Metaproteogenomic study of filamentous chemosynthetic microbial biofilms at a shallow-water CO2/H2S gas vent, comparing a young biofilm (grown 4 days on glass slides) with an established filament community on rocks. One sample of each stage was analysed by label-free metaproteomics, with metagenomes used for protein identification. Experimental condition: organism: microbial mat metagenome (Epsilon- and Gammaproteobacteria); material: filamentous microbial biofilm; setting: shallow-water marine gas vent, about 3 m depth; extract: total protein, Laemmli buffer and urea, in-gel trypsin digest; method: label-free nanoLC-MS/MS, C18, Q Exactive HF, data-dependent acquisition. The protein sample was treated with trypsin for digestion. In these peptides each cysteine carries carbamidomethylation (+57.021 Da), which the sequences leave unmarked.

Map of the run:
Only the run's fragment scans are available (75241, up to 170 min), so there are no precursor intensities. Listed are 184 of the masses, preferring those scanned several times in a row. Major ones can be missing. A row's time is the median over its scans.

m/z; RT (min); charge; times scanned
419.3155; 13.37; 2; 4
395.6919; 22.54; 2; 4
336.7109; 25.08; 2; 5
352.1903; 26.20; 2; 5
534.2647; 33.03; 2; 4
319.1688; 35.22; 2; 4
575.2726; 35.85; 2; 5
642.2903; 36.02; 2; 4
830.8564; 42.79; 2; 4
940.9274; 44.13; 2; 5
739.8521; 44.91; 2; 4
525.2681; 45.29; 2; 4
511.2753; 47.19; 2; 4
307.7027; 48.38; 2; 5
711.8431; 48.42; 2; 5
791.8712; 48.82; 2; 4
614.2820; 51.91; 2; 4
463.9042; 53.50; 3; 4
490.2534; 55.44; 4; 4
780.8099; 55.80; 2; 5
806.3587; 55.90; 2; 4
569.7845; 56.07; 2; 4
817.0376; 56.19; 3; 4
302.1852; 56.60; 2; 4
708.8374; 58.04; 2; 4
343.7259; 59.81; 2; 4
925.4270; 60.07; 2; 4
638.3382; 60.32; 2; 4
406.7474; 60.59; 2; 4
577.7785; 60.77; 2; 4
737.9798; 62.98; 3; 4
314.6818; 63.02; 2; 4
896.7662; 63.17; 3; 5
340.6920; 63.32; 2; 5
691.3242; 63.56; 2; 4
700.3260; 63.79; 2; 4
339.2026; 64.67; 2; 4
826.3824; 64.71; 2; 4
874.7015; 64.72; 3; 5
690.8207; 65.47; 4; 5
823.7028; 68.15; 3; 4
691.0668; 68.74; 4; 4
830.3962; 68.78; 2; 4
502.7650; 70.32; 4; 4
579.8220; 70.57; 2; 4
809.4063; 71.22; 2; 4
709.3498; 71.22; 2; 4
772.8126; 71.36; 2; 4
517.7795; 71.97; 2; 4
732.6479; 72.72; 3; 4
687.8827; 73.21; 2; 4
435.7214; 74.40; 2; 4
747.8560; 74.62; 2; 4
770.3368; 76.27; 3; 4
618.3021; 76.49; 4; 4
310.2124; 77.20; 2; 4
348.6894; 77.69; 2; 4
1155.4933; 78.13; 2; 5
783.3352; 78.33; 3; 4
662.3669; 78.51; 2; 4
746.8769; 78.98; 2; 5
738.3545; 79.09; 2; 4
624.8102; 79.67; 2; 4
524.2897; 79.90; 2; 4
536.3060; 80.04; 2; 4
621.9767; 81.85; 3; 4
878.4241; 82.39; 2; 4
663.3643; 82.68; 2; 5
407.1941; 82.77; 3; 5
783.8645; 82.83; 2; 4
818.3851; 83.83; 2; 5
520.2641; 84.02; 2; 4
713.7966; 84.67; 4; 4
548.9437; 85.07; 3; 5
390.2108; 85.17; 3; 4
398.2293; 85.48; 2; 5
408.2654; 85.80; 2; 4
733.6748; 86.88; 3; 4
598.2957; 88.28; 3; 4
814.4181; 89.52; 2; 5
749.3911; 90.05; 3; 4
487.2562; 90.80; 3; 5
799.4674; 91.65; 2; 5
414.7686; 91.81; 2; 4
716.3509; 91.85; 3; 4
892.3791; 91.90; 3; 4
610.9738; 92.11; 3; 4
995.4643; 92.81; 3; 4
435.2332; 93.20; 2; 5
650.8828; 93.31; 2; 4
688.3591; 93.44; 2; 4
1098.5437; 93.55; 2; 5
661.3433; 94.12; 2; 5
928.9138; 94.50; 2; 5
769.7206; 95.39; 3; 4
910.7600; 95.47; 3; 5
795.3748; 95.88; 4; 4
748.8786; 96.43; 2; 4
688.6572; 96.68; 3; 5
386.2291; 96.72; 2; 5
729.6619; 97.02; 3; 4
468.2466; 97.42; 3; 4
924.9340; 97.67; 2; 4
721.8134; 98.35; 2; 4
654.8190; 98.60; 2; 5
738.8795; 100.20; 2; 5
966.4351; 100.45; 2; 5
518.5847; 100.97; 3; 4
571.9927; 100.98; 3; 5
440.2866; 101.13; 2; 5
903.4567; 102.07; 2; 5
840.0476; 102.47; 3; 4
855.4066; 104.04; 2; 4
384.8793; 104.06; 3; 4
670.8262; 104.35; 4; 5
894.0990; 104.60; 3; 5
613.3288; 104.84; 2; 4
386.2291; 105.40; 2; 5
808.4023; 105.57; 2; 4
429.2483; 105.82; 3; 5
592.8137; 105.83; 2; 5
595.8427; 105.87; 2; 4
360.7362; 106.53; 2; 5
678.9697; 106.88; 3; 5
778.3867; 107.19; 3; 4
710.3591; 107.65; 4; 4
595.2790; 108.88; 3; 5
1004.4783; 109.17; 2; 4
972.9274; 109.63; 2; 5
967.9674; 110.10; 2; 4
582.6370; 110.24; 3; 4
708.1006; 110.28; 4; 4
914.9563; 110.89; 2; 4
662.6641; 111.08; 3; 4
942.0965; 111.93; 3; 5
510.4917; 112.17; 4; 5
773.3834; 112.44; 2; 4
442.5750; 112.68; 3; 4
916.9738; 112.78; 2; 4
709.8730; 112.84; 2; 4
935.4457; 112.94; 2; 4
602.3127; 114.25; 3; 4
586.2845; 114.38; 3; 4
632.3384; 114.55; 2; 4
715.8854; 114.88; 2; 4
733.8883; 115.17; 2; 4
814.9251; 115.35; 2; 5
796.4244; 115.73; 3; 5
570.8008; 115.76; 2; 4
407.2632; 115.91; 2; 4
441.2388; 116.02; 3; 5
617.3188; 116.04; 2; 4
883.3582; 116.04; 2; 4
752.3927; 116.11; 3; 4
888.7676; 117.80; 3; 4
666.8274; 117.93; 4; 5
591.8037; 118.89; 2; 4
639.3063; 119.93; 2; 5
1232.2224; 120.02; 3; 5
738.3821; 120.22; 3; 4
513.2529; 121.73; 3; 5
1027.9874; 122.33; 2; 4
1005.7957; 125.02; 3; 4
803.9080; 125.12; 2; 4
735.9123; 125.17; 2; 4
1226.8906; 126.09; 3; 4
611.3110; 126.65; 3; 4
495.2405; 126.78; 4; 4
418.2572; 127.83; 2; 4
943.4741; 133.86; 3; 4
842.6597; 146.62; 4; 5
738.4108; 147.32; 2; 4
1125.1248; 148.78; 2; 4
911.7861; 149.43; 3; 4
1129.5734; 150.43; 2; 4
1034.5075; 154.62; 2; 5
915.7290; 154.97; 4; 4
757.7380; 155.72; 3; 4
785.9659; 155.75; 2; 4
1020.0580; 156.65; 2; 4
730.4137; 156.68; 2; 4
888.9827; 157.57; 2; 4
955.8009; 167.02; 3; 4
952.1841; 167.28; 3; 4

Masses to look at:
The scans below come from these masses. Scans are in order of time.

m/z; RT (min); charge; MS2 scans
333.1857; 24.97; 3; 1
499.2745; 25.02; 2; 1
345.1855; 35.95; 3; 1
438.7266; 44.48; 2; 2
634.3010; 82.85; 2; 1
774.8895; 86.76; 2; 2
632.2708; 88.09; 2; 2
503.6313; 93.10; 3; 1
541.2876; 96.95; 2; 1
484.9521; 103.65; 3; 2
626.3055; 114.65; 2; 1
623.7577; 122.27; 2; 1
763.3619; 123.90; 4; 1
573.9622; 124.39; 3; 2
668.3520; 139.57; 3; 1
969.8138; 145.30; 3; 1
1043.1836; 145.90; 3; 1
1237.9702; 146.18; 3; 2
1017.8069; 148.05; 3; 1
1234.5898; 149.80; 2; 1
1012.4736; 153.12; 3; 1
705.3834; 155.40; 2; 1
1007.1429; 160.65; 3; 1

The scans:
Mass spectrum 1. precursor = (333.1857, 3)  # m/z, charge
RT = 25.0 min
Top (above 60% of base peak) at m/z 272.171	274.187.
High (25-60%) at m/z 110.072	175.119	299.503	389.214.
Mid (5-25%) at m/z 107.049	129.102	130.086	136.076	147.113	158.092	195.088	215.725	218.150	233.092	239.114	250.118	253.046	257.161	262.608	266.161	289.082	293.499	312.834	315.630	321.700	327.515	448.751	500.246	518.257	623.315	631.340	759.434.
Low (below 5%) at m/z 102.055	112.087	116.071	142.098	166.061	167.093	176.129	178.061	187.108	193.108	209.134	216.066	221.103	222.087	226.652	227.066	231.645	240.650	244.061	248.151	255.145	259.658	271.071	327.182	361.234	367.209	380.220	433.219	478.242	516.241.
Candidate: THKLEDVR
Match confidence: 99%
Interpreted peaks: E immonium (102.055), H immonium (110.072), R-NH3 immonium (112.087), y1-NH3+ (158.092), y1+ (175.119), b2-H2O+ (221.103), b4-H2O++ (231.645), b2+ (239.114), b4++ (240.650), y2-NH3+ (257.161), internal HK (266.161), y2+ (274.187), y7+++ (299.503), p-H2O+++ (327.182), b3+ (367.209), y6++ (380.220), y3+ (389.214), y7++ (448.751), y4-H2O+ (500.246), y4+ (518.257), y5+ (631.340), y6+ (759.434)

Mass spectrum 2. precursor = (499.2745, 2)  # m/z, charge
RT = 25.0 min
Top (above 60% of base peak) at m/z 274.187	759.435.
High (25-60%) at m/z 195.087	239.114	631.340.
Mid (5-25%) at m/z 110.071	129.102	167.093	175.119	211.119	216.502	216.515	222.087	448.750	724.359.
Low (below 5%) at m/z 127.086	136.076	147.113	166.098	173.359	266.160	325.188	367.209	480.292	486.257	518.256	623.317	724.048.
The same neutral mass as scan 1, at another charge and at about the same time. Recurring here: that scan's b2+, b3+, y1+, y2+, y4+, y5+, y6+ and y7++.
Candidate: THKLEDVR
Match confidence: 99%
Interpreted peaks: H immonium (110.071), y1+ (175.119), a2+ (211.119), b2+ (239.114), internal HK (266.160), y2+ (274.187), b3+ (367.209), y7++ (448.750), b4+ (480.292), internal KLED (486.257), y4+ (518.256), y5+ (631.340), b6+ (724.359), y6+ (759.435)

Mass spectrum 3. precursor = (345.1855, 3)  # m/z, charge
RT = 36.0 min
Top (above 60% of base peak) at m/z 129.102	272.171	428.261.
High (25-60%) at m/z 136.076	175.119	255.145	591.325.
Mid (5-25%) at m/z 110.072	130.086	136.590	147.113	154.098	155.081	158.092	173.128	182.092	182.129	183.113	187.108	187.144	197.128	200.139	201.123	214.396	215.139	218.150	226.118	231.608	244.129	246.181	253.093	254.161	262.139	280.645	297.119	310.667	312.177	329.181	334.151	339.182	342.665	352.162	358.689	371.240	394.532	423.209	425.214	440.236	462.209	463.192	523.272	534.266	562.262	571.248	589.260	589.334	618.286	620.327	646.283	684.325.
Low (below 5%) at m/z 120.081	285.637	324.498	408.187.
Candidate: QADKYGVPR
Match confidence: 99%
Interpreted peaks: Y immonium (136.076), y2++ (136.590), y1-NH3+ (158.092), y1+ (175.119), b2-H2O+ (182.092), internal VP (197.128), internal DK (244.129), y2-H2O+ (254.161), y2-NH3+ (255.145), y2+ (272.171), b3-H2O+ (297.119), p-H2O+++ (339.182), y3+ (371.240), b4-H2O+ (425.214), y4+ (428.261), b5-NH3+ (589.260), y5+ (591.325), b6-NH3+ (646.283)

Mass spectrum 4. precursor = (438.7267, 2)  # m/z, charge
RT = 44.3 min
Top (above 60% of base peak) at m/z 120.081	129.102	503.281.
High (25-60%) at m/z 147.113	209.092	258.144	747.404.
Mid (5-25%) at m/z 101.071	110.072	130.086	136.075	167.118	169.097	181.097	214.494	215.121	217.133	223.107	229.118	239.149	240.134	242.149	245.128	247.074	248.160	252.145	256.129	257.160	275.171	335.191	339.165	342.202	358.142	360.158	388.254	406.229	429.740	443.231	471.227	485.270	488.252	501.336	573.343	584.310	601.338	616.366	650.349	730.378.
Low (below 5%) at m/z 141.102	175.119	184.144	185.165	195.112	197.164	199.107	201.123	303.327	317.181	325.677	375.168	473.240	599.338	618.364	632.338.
Candidate: EPFPASTK
Match confidence: 99%
Interpreted peaks: F immonium (120.081), y1-H2O+ (129.102), y1-NH3+ (130.086), internal PA-CO (141.102), y1+ (147.113), internal PA (169.097), a2+ (199.107), b2-H2O+ (209.092), internal PF-CO (217.133), internal PF (245.128), y2+ (248.160), y5++ (252.145), internal PAS (256.129), y3-H2O+ (317.181), y6++ (325.677), y3+ (335.191), y4+ (406.229), a4+ (443.231), b4+ (471.227), y5-H2O+ (485.270), y5+ (503.281), y6-H2O+ (632.338), y6+ (650.349), y7-NH3+ (730.378), y7+ (747.404)

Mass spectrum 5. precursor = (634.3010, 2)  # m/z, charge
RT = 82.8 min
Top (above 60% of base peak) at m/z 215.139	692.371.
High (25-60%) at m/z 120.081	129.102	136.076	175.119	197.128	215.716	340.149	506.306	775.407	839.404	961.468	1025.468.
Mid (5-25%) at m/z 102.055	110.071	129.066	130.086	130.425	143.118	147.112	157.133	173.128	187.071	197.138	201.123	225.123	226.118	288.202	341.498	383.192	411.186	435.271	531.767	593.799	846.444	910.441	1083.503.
Candidate: EIDAM[+15.9949]GEAFIR
Match confidence: 99%
Interpreted peaks: a1+ (102.055), F immonium (120.081), y1+ (175.119), internal DA (187.071), a2+ (215.139), b2-H2O+ (225.123), y2+ (288.202), b3-H2O+ (340.149), b4-H2O+ (411.186), y3+ (435.271), y4+ (506.306), y6+ (692.371), y7-CH4SO+ (775.407), y7+ (839.404), y8-CH4SO+ (846.444), y8+ (910.441), y9-CH4SO+ (961.468), y9+ (1025.468)

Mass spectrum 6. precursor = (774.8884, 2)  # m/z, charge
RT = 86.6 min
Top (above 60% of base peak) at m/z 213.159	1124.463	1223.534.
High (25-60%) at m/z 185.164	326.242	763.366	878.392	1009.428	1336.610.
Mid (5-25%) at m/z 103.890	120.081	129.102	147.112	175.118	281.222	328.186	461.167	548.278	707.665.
Candidate: VLIVDMDSQAQSSR
Match confidence: 99%
Interpreted peaks: y1+ (175.118), a2+ (185.164), b2+ (213.159), b3+ (326.242), internal IVD (328.186), internal VDMD (461.167), y5+ (548.278), y7+ (763.366), y8+ (878.392), y9+ (1009.428), y10+ (1124.463), y11+ (1223.534), y12+ (1336.610)

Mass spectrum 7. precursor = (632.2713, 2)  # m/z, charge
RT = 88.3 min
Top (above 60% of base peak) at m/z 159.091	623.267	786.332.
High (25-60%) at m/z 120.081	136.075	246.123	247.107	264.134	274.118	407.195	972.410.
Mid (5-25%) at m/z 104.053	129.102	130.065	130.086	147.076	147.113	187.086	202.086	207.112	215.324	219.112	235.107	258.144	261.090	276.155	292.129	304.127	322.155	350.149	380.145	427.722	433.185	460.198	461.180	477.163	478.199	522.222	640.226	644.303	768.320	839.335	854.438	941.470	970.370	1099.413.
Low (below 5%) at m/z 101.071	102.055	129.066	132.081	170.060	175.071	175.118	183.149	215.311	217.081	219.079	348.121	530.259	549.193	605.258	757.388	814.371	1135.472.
Candidate: QYWYTDMEK
Match confidence: 99%
Interpreted peaks: a1+ (101.071), E immonium (102.055), M immonium (104.053), y1-H2O+ (129.102), y1-NH3+ (130.086), Y immonium (136.075), y1+ (147.113), W immonium (159.091), internal TD (217.081), y2-H2O+ (258.144), internal ME (261.090), a2+ (264.134), b2-H2O+ (274.118), y2+ (276.155), b2+ (292.129), internal YW-CO (322.155), internal TDM (348.121), internal YW (350.149), internal YTD (380.145), y3+ (407.195), b3-H2O+ (460.198), b3-NH3+ (461.180), internal TDME (477.163), y4+ (522.222), y5-H2O+ (605.258), y5+ (623.267), y6-H2O+ (768.320), y6+ (786.332), b6-H2O+ (839.335), b7-H2O+ (970.370), y7+ (972.410), b8-H2O+ (1099.413), y8+ (1135.472)

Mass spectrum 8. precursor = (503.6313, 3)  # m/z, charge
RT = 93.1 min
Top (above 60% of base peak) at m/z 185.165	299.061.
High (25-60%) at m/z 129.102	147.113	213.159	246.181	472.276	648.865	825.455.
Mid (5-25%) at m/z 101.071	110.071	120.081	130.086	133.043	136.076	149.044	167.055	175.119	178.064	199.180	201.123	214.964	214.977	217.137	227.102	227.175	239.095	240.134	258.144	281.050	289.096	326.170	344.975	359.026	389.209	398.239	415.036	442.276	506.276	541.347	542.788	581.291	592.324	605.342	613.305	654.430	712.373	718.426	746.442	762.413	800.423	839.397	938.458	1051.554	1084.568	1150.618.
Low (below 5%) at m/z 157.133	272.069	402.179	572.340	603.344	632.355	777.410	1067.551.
Candidate: VILVGNLGRDPEVK
Match confidence: 99%
Interpreted peaks: y1-H2O+ (129.102), y1-NH3+ (130.086), y1+ (147.113), a2+ (185.165), b2+ (213.159), y2+ (246.181), internal PEV (326.170), y4+ (472.276), y10++ (542.788), y11++ (592.324), b12++ (632.355), y12++ (648.865), y7+ (800.423), y10-NH3+ (1067.551), y10+ (1084.568)

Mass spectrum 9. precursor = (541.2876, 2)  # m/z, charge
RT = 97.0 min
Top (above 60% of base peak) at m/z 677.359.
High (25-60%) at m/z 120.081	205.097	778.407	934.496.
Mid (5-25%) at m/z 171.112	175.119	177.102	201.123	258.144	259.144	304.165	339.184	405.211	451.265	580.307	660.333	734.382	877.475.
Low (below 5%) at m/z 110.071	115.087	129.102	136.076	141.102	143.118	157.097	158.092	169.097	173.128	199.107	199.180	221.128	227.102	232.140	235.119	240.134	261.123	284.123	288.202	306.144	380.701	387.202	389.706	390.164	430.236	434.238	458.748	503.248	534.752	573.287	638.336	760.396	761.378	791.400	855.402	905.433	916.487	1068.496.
Candidate: FGVTPEYLR
Match confidence: 99%
Interpreted peaks: F immonium (120.081), internal GV-CO (129.102), Y immonium (136.076), internal GV (157.097), y1-NH3+ (158.092), internal TP-CO (171.112), internal VT-CO (173.128), y1+ (175.119), a2+ (177.102), internal TP (199.107), internal VT (201.123), b2+ (205.097), internal PE (227.102), internal GVT-H2O (240.134), internal GVT (258.144), y2+ (288.202), b3+ (304.165), y5++ (339.184), y6-H2O++ (380.701), b4-H2O+ (387.202), y6++ (389.706), internal PEY (390.164), b4+ (405.211), y7-H2O++ (430.236), y3-NH3+ (434.238), y3+ (451.265), y8-H2O++ (458.748), internal PEYL (503.248), y4+ (580.307), y5-NH3+ (660.333), y5+ (677.359), y6-H2O+ (760.396), y6-NH3+ (761.378), y6+ (778.407), y7+ (877.475), y8-H2O+ (916.487), y8+ (934.496)

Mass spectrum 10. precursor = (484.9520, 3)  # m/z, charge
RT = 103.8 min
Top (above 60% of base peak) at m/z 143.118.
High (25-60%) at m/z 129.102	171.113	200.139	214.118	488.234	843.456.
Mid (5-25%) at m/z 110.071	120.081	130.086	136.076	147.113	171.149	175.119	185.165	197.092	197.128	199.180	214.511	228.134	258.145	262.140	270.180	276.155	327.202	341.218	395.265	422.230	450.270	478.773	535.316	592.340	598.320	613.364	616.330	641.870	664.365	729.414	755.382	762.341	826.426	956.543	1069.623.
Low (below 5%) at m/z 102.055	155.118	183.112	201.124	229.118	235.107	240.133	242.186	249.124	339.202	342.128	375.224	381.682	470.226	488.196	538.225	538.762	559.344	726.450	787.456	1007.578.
Candidate: AVVNLINLKPDEK
Match confidence: 99%
Interpreted peaks: E immonium (102.055), y1-H2O+ (129.102), y1-NH3+ (130.086), a2+ (143.118), y1+ (147.113), b2+ (171.113), internal NL-CO (200.139), internal VN (214.118), internal NL (228.134), a3+ (242.186), y2-H2O+ (258.145), b3+ (270.180), y2+ (276.155), internal VNL (327.202), internal NLI (341.218), internal PDE (342.128), y7++ (422.230), y4-H2O+ (470.226), y8++ (478.773), y4+ (488.234), y9++ (535.316), y10++ (592.340), y5-H2O+ (598.320), y5+ (616.330), y11++ (641.870), y6+ (729.414), y7-NH3+ (826.426), y7+ (843.456), y8+ (956.543), y9+ (1069.623)

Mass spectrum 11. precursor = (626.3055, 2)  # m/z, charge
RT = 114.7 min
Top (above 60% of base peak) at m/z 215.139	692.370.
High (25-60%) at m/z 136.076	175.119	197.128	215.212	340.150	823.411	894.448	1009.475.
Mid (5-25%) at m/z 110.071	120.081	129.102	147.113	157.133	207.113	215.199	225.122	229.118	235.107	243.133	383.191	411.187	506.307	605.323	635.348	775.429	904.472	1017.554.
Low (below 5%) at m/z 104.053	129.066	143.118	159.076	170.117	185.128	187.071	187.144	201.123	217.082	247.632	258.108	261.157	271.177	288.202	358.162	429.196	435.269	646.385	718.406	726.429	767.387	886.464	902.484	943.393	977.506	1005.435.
Against scan 5, this peptide measures about 15.99 Da lighter. Recurring here: scan 5's y1+, y2+, y3+, y4+ and y6+. Moved by the same mass: scan 5's y7+ to 823.411, y8+ to 894.448, y9+ to 1009.475.
Candidate: EIDAMGEAFIR
Match confidence: 99%
Interpreted peaks: M immonium (104.053), F immonium (120.081), internal DA-CO (159.076), y1+ (175.119), internal DA (187.071), internal ID-CO (201.123), a2+ (215.139), b2-H2O+ (225.122), internal ID (229.118), b2+ (243.133), internal GEA (258.108), internal FI (261.157), y2-NH3+ (271.177), y2+ (288.202), b3-H2O+ (340.150), b3+ (358.162), b4-H2O+ (411.187), b4+ (429.196), y3+ (435.269), y4+ (506.307), y5+ (635.348), y6+ (692.370), y7+ (823.411), y8+ (894.448), y9+ (1009.475)

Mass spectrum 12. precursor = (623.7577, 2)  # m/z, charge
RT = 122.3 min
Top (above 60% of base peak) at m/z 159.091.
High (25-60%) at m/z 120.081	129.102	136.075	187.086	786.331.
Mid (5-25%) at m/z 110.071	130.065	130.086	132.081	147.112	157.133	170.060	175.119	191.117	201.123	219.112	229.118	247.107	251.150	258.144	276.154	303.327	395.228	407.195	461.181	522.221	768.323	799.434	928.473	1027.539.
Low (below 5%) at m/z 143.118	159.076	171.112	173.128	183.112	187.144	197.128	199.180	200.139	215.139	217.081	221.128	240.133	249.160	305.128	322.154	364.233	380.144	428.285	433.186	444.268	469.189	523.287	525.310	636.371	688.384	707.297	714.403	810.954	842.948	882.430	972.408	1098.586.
Against scan 7, the neutral mass is about 17.03 Da lighter. Recurring here: that scan's y1+, y2+, y3+, y4+, y6+ and y7+.
Candidate: [-17.0265]-QYWYTDMEK
Match confidence: 99%
Interpreted peaks: y1-H2O+ (129.102), y1-NH3+ (130.086), Y immonium (136.075), y1+ (147.112), W immonium (159.091), internal TD (217.081), a2+ (247.107), y2-H2O+ (258.144), y2+ (276.154), internal YTD (380.144), y3+ (407.195), a3+ (433.186), b3+ (461.181), y4+ (522.221), y6-H2O+ (768.323), y6+ (786.331), y7+ (972.408)

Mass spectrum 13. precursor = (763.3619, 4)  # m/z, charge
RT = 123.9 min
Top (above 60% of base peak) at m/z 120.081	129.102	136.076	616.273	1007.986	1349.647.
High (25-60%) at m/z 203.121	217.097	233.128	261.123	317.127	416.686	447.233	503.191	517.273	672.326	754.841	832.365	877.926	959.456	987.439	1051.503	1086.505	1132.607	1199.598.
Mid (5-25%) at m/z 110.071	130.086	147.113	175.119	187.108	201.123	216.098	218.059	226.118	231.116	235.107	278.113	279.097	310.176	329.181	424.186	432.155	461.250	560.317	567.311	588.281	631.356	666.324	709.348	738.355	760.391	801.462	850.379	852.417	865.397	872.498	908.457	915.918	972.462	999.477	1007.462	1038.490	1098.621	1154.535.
Candidate: CGVDALFSVSPYYNKPSQEGLYQHYK
Match confidence: 60%
Alternatives: CGVDAIFSVSPYYNKPSQEGLYQHYK (20%); CGVDAIFSVSPYYNKPSQEGIYQHYK (20%)
The I/L forms fit the peaks equally well.
Interpreted peaks for the leading candidate: H immonium (110.071), F immonium (120.081), y1-H2O+ (129.102), y1-NH3+ (130.086), Y immonium (136.076), y1+ (147.113), internal SV (187.108), internal SQ (216.098), internal FS-H2O (217.097), b2+ (218.059), internal PY-CO (233.128), internal FS (235.107), internal PY (261.123), internal YN (278.113), y2+ (310.176), b3+ (317.127), internal PYY (424.186), b4+ (432.155), y3+ (447.233), b5+ (503.191), a6+ (588.281), b6+ (616.273), y11-H2O++ (666.324), y16+++ (672.326), y5+ (738.355), b8-H2O+ (832.365), b8+ (850.379), y14++ (877.926), y7+ (908.457), y15++ (959.456), y16-NH3++ (999.477), b18++ (1007.462), y16++ (1007.986), y17++ (1051.503), y11+ (1349.647)

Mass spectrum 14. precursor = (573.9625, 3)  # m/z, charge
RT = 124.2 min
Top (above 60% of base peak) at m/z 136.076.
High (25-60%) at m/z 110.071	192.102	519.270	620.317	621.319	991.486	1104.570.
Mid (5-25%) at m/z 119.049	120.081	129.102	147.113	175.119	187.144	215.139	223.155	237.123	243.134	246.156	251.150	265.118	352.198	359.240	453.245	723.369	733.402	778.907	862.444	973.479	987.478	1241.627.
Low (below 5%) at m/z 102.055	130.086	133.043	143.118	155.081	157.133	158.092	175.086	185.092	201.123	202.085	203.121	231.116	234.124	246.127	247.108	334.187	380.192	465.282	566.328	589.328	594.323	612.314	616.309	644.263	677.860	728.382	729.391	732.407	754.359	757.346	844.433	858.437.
Candidate: YTTIHIEELTCLAR
Match confidence: 99%
Interpreted peaks: E immonium (102.055), H immonium (110.071), C(cam) immonium (133.043), Y immonium (136.076), y1-NH3+ (158.092), y1+ (175.119), internal TI-CO (187.144), internal TI (215.139), internal IH-CO (223.155), a2+ (237.123), internal IE (243.134), y2+ (246.156), b2-H2O+ (247.108), internal IH (251.150), b2+ (265.118), internal TIH-H2O (334.187), internal TIH (352.198), y3+ (359.240), internal HIE (380.192), internal TTIH (453.245), internal TIHI (465.282), y4+ (519.270), y10-H2O++ (612.314), b5+ (616.309), y5+ (620.317), y10++ (621.319), y11++ (677.860), y12++ (728.382), b6+ (729.391), y6+ (733.402), y13++ (778.907), y7-H2O+ (844.433), b7+ (858.437), y7+ (862.444), y8-H2O+ (973.479), b8+ (987.478), y8+ (991.486), y9+ (1104.570), y10+ (1241.627)

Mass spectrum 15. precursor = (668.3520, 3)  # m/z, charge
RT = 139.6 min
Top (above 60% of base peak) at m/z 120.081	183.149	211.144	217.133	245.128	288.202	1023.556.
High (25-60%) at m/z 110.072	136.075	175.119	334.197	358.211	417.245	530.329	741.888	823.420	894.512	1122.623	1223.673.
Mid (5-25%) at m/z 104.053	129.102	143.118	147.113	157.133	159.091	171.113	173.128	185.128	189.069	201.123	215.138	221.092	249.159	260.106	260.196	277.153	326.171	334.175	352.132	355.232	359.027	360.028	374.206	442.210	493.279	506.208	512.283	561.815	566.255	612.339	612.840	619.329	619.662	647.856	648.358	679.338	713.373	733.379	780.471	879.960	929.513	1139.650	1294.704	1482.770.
Candidate: FPLYGMATIDNIHLELR
Match confidence: 99%
Interpreted peaks: M immonium (104.053), H immonium (110.072), F immonium (120.081), Y immonium (136.075), y1+ (175.119), internal PL-CO (183.149), internal GM (189.069), internal PL (211.144), internal TI (215.138), a2+ (217.133), internal YG (221.092), b2+ (245.128), internal LY-CO (249.159), internal GMA (260.106), internal LY (277.153), y2+ (288.202), internal LYG (334.175), y5++ (334.197), internal YGM (352.132), b3+ (358.211), internal PLY (374.206), y3+ (417.245), internal IHLE (493.279), y4+ (530.329), y9++ (561.815), y10++ (612.339), y10++ M+1 (612.840), y16+++ (619.329), y11++ (647.856), y11++ M+1 (648.358), y12++ (713.373), y13-NH3++ (733.379), y13++ (741.888), y6+ (780.471), y14++ (823.420), y15++ (879.960), y7+ (894.512), y9+ (1122.623), y10+ (1223.673), y11+ (1294.704), y13+ (1482.770)

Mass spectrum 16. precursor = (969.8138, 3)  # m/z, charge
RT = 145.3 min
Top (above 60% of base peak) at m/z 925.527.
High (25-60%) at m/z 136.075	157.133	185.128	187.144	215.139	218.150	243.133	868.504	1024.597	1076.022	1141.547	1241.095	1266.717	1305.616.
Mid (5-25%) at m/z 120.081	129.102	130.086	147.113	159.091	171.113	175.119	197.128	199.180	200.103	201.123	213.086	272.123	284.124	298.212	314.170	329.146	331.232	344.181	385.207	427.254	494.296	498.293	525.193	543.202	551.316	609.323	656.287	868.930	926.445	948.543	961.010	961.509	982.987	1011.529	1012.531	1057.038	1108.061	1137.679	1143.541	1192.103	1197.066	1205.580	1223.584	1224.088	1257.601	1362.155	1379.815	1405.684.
Candidate: AIIEAQMWLDASWENREEAIGYLAK
Match confidence: 99%
Interpreted peaks: y1-H2O+ (129.102), y1-NH3+ (130.086), Y immonium (136.075), y1+ (147.113), a2+ (157.133), W immonium (159.091), internal IG (171.113), b2+ (185.128), internal AQ (200.103), y2-NH3+ (201.123), internal IE-CO (215.139), y2+ (218.150), internal IE (243.133), b3+ (298.212), internal IEA (314.170), internal EAQ (329.146), y3+ (331.232), b4+ (427.254), y4+ (494.296), b5+ (498.293), y5+ (551.316), b6-NH3+ (609.323), y15++ (868.930), y16++ (926.445), y17++ (982.987), y18++ (1076.022), y19++ (1141.547), y20-NH3++ (1197.066), y20++ (1205.580), y21++ (1241.095), y22++ (1305.616), y23++ (1362.155)

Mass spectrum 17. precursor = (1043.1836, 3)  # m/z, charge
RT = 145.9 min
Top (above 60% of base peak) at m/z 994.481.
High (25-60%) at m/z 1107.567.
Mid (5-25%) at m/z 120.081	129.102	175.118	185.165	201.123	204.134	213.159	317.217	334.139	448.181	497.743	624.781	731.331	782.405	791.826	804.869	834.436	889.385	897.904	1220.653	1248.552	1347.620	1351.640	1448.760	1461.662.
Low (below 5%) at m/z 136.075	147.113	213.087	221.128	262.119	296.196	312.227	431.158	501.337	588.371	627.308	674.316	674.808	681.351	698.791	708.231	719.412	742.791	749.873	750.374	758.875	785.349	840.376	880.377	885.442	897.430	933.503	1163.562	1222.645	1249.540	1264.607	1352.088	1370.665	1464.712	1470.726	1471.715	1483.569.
Candidate: IVVSDAYHSEMVNFSDLIIPDTTYLER
Match confidence: 90%
Interpreted peaks: F immonium (120.081), Y immonium (136.075), y1+ (175.118), a2+ (185.165), internal PD (213.087), b2+ (213.159), internal NF (262.119), b3+ (312.227), y8++ (497.743), y5+ (681.351), y6+ (782.405), b15++ (840.376), b8+ (885.442), b16-NH3++ (889.385), y7+ (897.430), b16++ (897.904), y8+ (994.481), y9+ (1107.567), y10+ (1220.653), b24-NH3++ (1347.620), y12+ (1448.760)

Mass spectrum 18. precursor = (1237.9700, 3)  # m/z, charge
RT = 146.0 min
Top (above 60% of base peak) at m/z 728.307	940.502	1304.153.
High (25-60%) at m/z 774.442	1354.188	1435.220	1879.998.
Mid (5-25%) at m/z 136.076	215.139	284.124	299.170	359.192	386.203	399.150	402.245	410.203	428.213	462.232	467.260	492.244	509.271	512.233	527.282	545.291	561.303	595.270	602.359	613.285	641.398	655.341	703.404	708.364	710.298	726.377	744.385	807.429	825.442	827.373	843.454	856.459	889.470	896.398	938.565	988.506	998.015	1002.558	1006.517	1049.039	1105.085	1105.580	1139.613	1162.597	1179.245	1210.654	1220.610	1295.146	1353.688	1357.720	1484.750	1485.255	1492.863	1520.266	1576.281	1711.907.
Candidate: GSITSVQAVYVPADDLTDPAPASVFAHLDATTVLNR
Match confidence: 99%
Interpreted peaks: Y immonium (136.076), internal IT (215.139), internal PAD (284.124), internal VQA (299.170), b4+ (359.192), internal SVQA (386.203), internal PADD (399.150), y3+ (402.245), b5-H2O+ (428.213), internal QAVY (462.232), internal PADDL (512.233), b6-H2O+ (527.282), b6+ (545.291), y10-H2O++ (561.303), y5+ (602.359), internal PADDLT (613.285), b7-H2O+ (655.341), y6+ (703.404), b8-H2O+ (726.377), b8+ (744.385), y7+ (774.442), b9-H2O+ (825.442), b9+ (843.454), y16++ (856.459), y8+ (889.470), y18++ (940.502), b10-H2O+ (988.506), y19++ (998.015), y9+ (1002.558), b10+ (1006.517), y21++ (1105.085), b11+ (1105.580), y10+ (1139.613), y22++ (1162.597), y11+ (1210.654), y25-H2O++ (1295.146), y25++ (1304.153), y26++ (1353.688), y26++ M+1 (1354.188), y12+ (1357.720), y27++ (1435.220), y28++ (1484.750), y28++ M+1 (1485.255), y29++ (1520.266), y16+ (1711.907), y18+ (1879.998)

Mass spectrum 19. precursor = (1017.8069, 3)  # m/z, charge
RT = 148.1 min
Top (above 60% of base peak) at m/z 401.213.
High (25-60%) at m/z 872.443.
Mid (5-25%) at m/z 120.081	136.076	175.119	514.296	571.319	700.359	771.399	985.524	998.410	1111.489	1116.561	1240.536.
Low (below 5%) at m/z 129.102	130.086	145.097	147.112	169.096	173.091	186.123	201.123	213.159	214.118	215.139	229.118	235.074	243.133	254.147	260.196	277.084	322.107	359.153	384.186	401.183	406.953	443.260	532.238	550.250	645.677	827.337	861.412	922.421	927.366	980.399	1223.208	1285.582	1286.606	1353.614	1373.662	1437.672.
Candidate: TAYDVTM[+15.9949]EALEIGGFSSM[+15.9949]MITAEGIPER
Match confidence: 95%
Interpreted peaks: F immonium (120.081), Y immonium (136.076), a2+ (145.097), b2+ (173.091), y1+ (175.119), internal VT (201.123), internal IT (215.139), internal SM[+15.9949] (235.074), internal LE (243.133), internal M[+15.9949]E (277.084), internal SSM[+15.9949] (322.107), internal TAEG (359.153), y3-NH3+ (384.186), y3+ (401.213), y4+ (514.296), b5-H2O+ (532.238), b5+ (550.250), y5+ (571.319), y6+ (700.359), y7+ (771.399), y8+ (872.443), b8+ (927.366), b9-H2O+ (980.399), y9+ (985.524), b9+ (998.410), b10+ (1111.489), y10+ (1116.561), b11+ (1240.536), b12+ (1353.614), y13-CH4SO+ (1373.662), y13+ (1437.672)

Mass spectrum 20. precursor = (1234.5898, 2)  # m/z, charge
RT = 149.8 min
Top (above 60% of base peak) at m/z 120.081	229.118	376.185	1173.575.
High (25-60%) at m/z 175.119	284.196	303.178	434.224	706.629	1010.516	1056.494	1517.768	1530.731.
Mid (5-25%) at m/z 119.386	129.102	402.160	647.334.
Candidate: VEFFGDEIEDIYTFNTLTGEK picked at isotope +1
Match confidence: 90%
Interpreted peaks: F immonium (120.081), y1-H2O+ (129.102), b2+ (229.118), b3+ (376.185), y4+ (434.224), y9+ (1010.516), y10+ (1173.575), y13+ (1530.731)

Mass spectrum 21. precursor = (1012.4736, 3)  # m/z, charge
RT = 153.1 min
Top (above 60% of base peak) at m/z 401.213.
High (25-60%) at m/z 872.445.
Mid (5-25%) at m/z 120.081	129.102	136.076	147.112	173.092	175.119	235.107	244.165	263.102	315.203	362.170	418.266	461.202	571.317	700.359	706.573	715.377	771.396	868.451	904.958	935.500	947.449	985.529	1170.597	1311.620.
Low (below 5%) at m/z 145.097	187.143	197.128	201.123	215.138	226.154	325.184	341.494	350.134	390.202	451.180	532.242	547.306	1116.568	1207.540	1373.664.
Compared with scan 19, this peptide measures about 16.00 Da lighter. Shared peaks include that scan's y1+, y3+, y5+, y6+, y7+, y8+, y9+ and y10+.
Candidate: TAYDVTMEALEIGGFSSM[+15.9949]MITAEGIPER
Match confidence: 50%
Alternatives: TAYDVTM[+15.9949]EALEIGGFSSMMITAEGIPER (35%)
The site of the modification is ambiguous.
Interpreted peaks for the leading candidate: F immonium (120.081), Y immonium (136.076), a2+ (145.097), b2+ (173.092), y1+ (175.119), internal IT-CO (187.143), internal IT-H2O (197.128), internal VT (201.123), internal IT (215.138), internal AY (235.107), internal AYD (350.134), y3+ (401.213), b4+ (451.180), internal VTME (461.202), b5-H2O+ (532.242), y5+ (571.317), y6+ (700.359), y7+ (771.396), y8+ (872.445), y9+ (985.529), y10+ (1116.568), y13-CH4SO+ (1373.664)

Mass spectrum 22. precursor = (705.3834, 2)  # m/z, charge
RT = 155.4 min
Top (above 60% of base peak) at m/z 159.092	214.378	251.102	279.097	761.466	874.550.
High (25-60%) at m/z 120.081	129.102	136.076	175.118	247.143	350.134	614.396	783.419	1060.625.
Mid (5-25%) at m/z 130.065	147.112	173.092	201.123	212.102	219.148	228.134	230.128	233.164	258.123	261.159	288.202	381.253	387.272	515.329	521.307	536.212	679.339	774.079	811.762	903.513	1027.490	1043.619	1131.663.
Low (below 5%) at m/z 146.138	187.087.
Candidate: DYAWLFVQVLR
Match confidence: 99%
Interpreted peaks: F immonium (120.081), Y immonium (136.076), W immonium (159.092), y1+ (175.118), internal FV-CO (219.148), internal VQ (228.134), internal AW-CO (230.128), internal LF-CO (233.164), internal FV (247.143), a2+ (251.102), internal AW (258.123), internal LF (261.159), b2+ (279.097), y2+ (288.202), b3+ (350.134), y3+ (387.272), y4+ (515.329), b4+ (536.212), y5+ (614.396), y6+ (761.466), y7+ (874.550), y8+ (1060.625), y9+ (1131.663)

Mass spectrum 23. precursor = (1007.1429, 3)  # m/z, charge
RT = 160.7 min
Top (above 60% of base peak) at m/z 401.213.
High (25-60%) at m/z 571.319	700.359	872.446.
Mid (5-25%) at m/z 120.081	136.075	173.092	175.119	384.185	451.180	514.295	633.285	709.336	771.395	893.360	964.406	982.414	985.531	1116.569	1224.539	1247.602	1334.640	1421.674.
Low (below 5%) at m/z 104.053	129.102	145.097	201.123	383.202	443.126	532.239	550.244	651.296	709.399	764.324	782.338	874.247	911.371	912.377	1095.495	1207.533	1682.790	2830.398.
Against scan 19, this peptide measures about 31.99 Da lighter. Recurring here: scan 19's y3+, y4+, y5+, y6+, y7+, y8+, y9+ and y10+.
Candidate: TAYDVTMEALEIGGFSSMMITAEGIPER
Match confidence: 99%
Interpreted peaks: M immonium (104.053), F immonium (120.081), Y immonium (136.075), a2+ (145.097), b2+ (173.092), y1+ (175.119), internal VT (201.123), y3-H2O+ (383.202), y3-NH3+ (384.185), y3+ (401.213), b4+ (451.180), y4+ (514.295), b5-H2O+ (532.239), b5+ (550.244), y5+ (571.319), b6-H2O+ (633.285), b6+ (651.296), y6+ (700.359), b7-H2O+ (764.324), y7+ (771.395), b7+ (782.338), y8+ (872.446), b8-H2O+ (893.360), b8+ (911.371), b8+ M+1 (912.377), b9-H2O+ (964.406), b9+ (982.414), y9+ (985.531), b10+ (1095.495), y10+ (1116.569), b11+ (1224.539), y11+ (1247.602), y12+ (1334.640), y13+ (1421.674), y16+ (1682.790)

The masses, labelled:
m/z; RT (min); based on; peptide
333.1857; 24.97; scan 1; THKLEDVR
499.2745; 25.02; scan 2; THKLEDVR
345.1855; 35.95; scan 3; QADKYGVPR
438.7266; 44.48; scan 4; EPFPASTK
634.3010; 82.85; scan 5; EIDAM[+15.9949]GEAFIR
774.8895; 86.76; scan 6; VLIVDMDSQAQSSR
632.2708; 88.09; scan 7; QYWYTDMEK
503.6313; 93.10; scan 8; VILVGNLGRDPEVK
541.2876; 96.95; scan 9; FGVTPEYLR
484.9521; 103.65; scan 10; AVVNLINLKPDEK
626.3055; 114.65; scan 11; EIDAMGEAFIR
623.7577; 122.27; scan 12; [-17.0265]-QYWYTDMEK
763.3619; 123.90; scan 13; CGVDALFSVSPYYNKPSQEGLYQHYK (I or L uncertain)
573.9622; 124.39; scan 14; YTTIHIEELTCLAR
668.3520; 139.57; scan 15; FPLYGMATIDNIHLELR
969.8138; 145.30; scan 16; AIIEAQMWLDASWENREEAIGYLAK
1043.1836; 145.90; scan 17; IVVSDAYHSEMVNFSDLIIPDTTYLER
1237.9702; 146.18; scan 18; GSITSVQAVYVPADDLTDPAPASVFAHLDATTVLNR
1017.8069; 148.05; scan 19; TAYDVTM[+15.9949]EALEIGGFSSM[+15.9949]MITAEGIPER
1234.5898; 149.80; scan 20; VEFFGDEIEDIYTFNTLTGEK picked at isotope +1
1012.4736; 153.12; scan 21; TAYDVTMEALEIGGFSSM[+15.9949]MITAEGIPER (site uncertain)
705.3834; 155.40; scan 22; DYAWLFVQVLR
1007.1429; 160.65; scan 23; TAYDVTMEALEIGGFSSMMITAEGIPER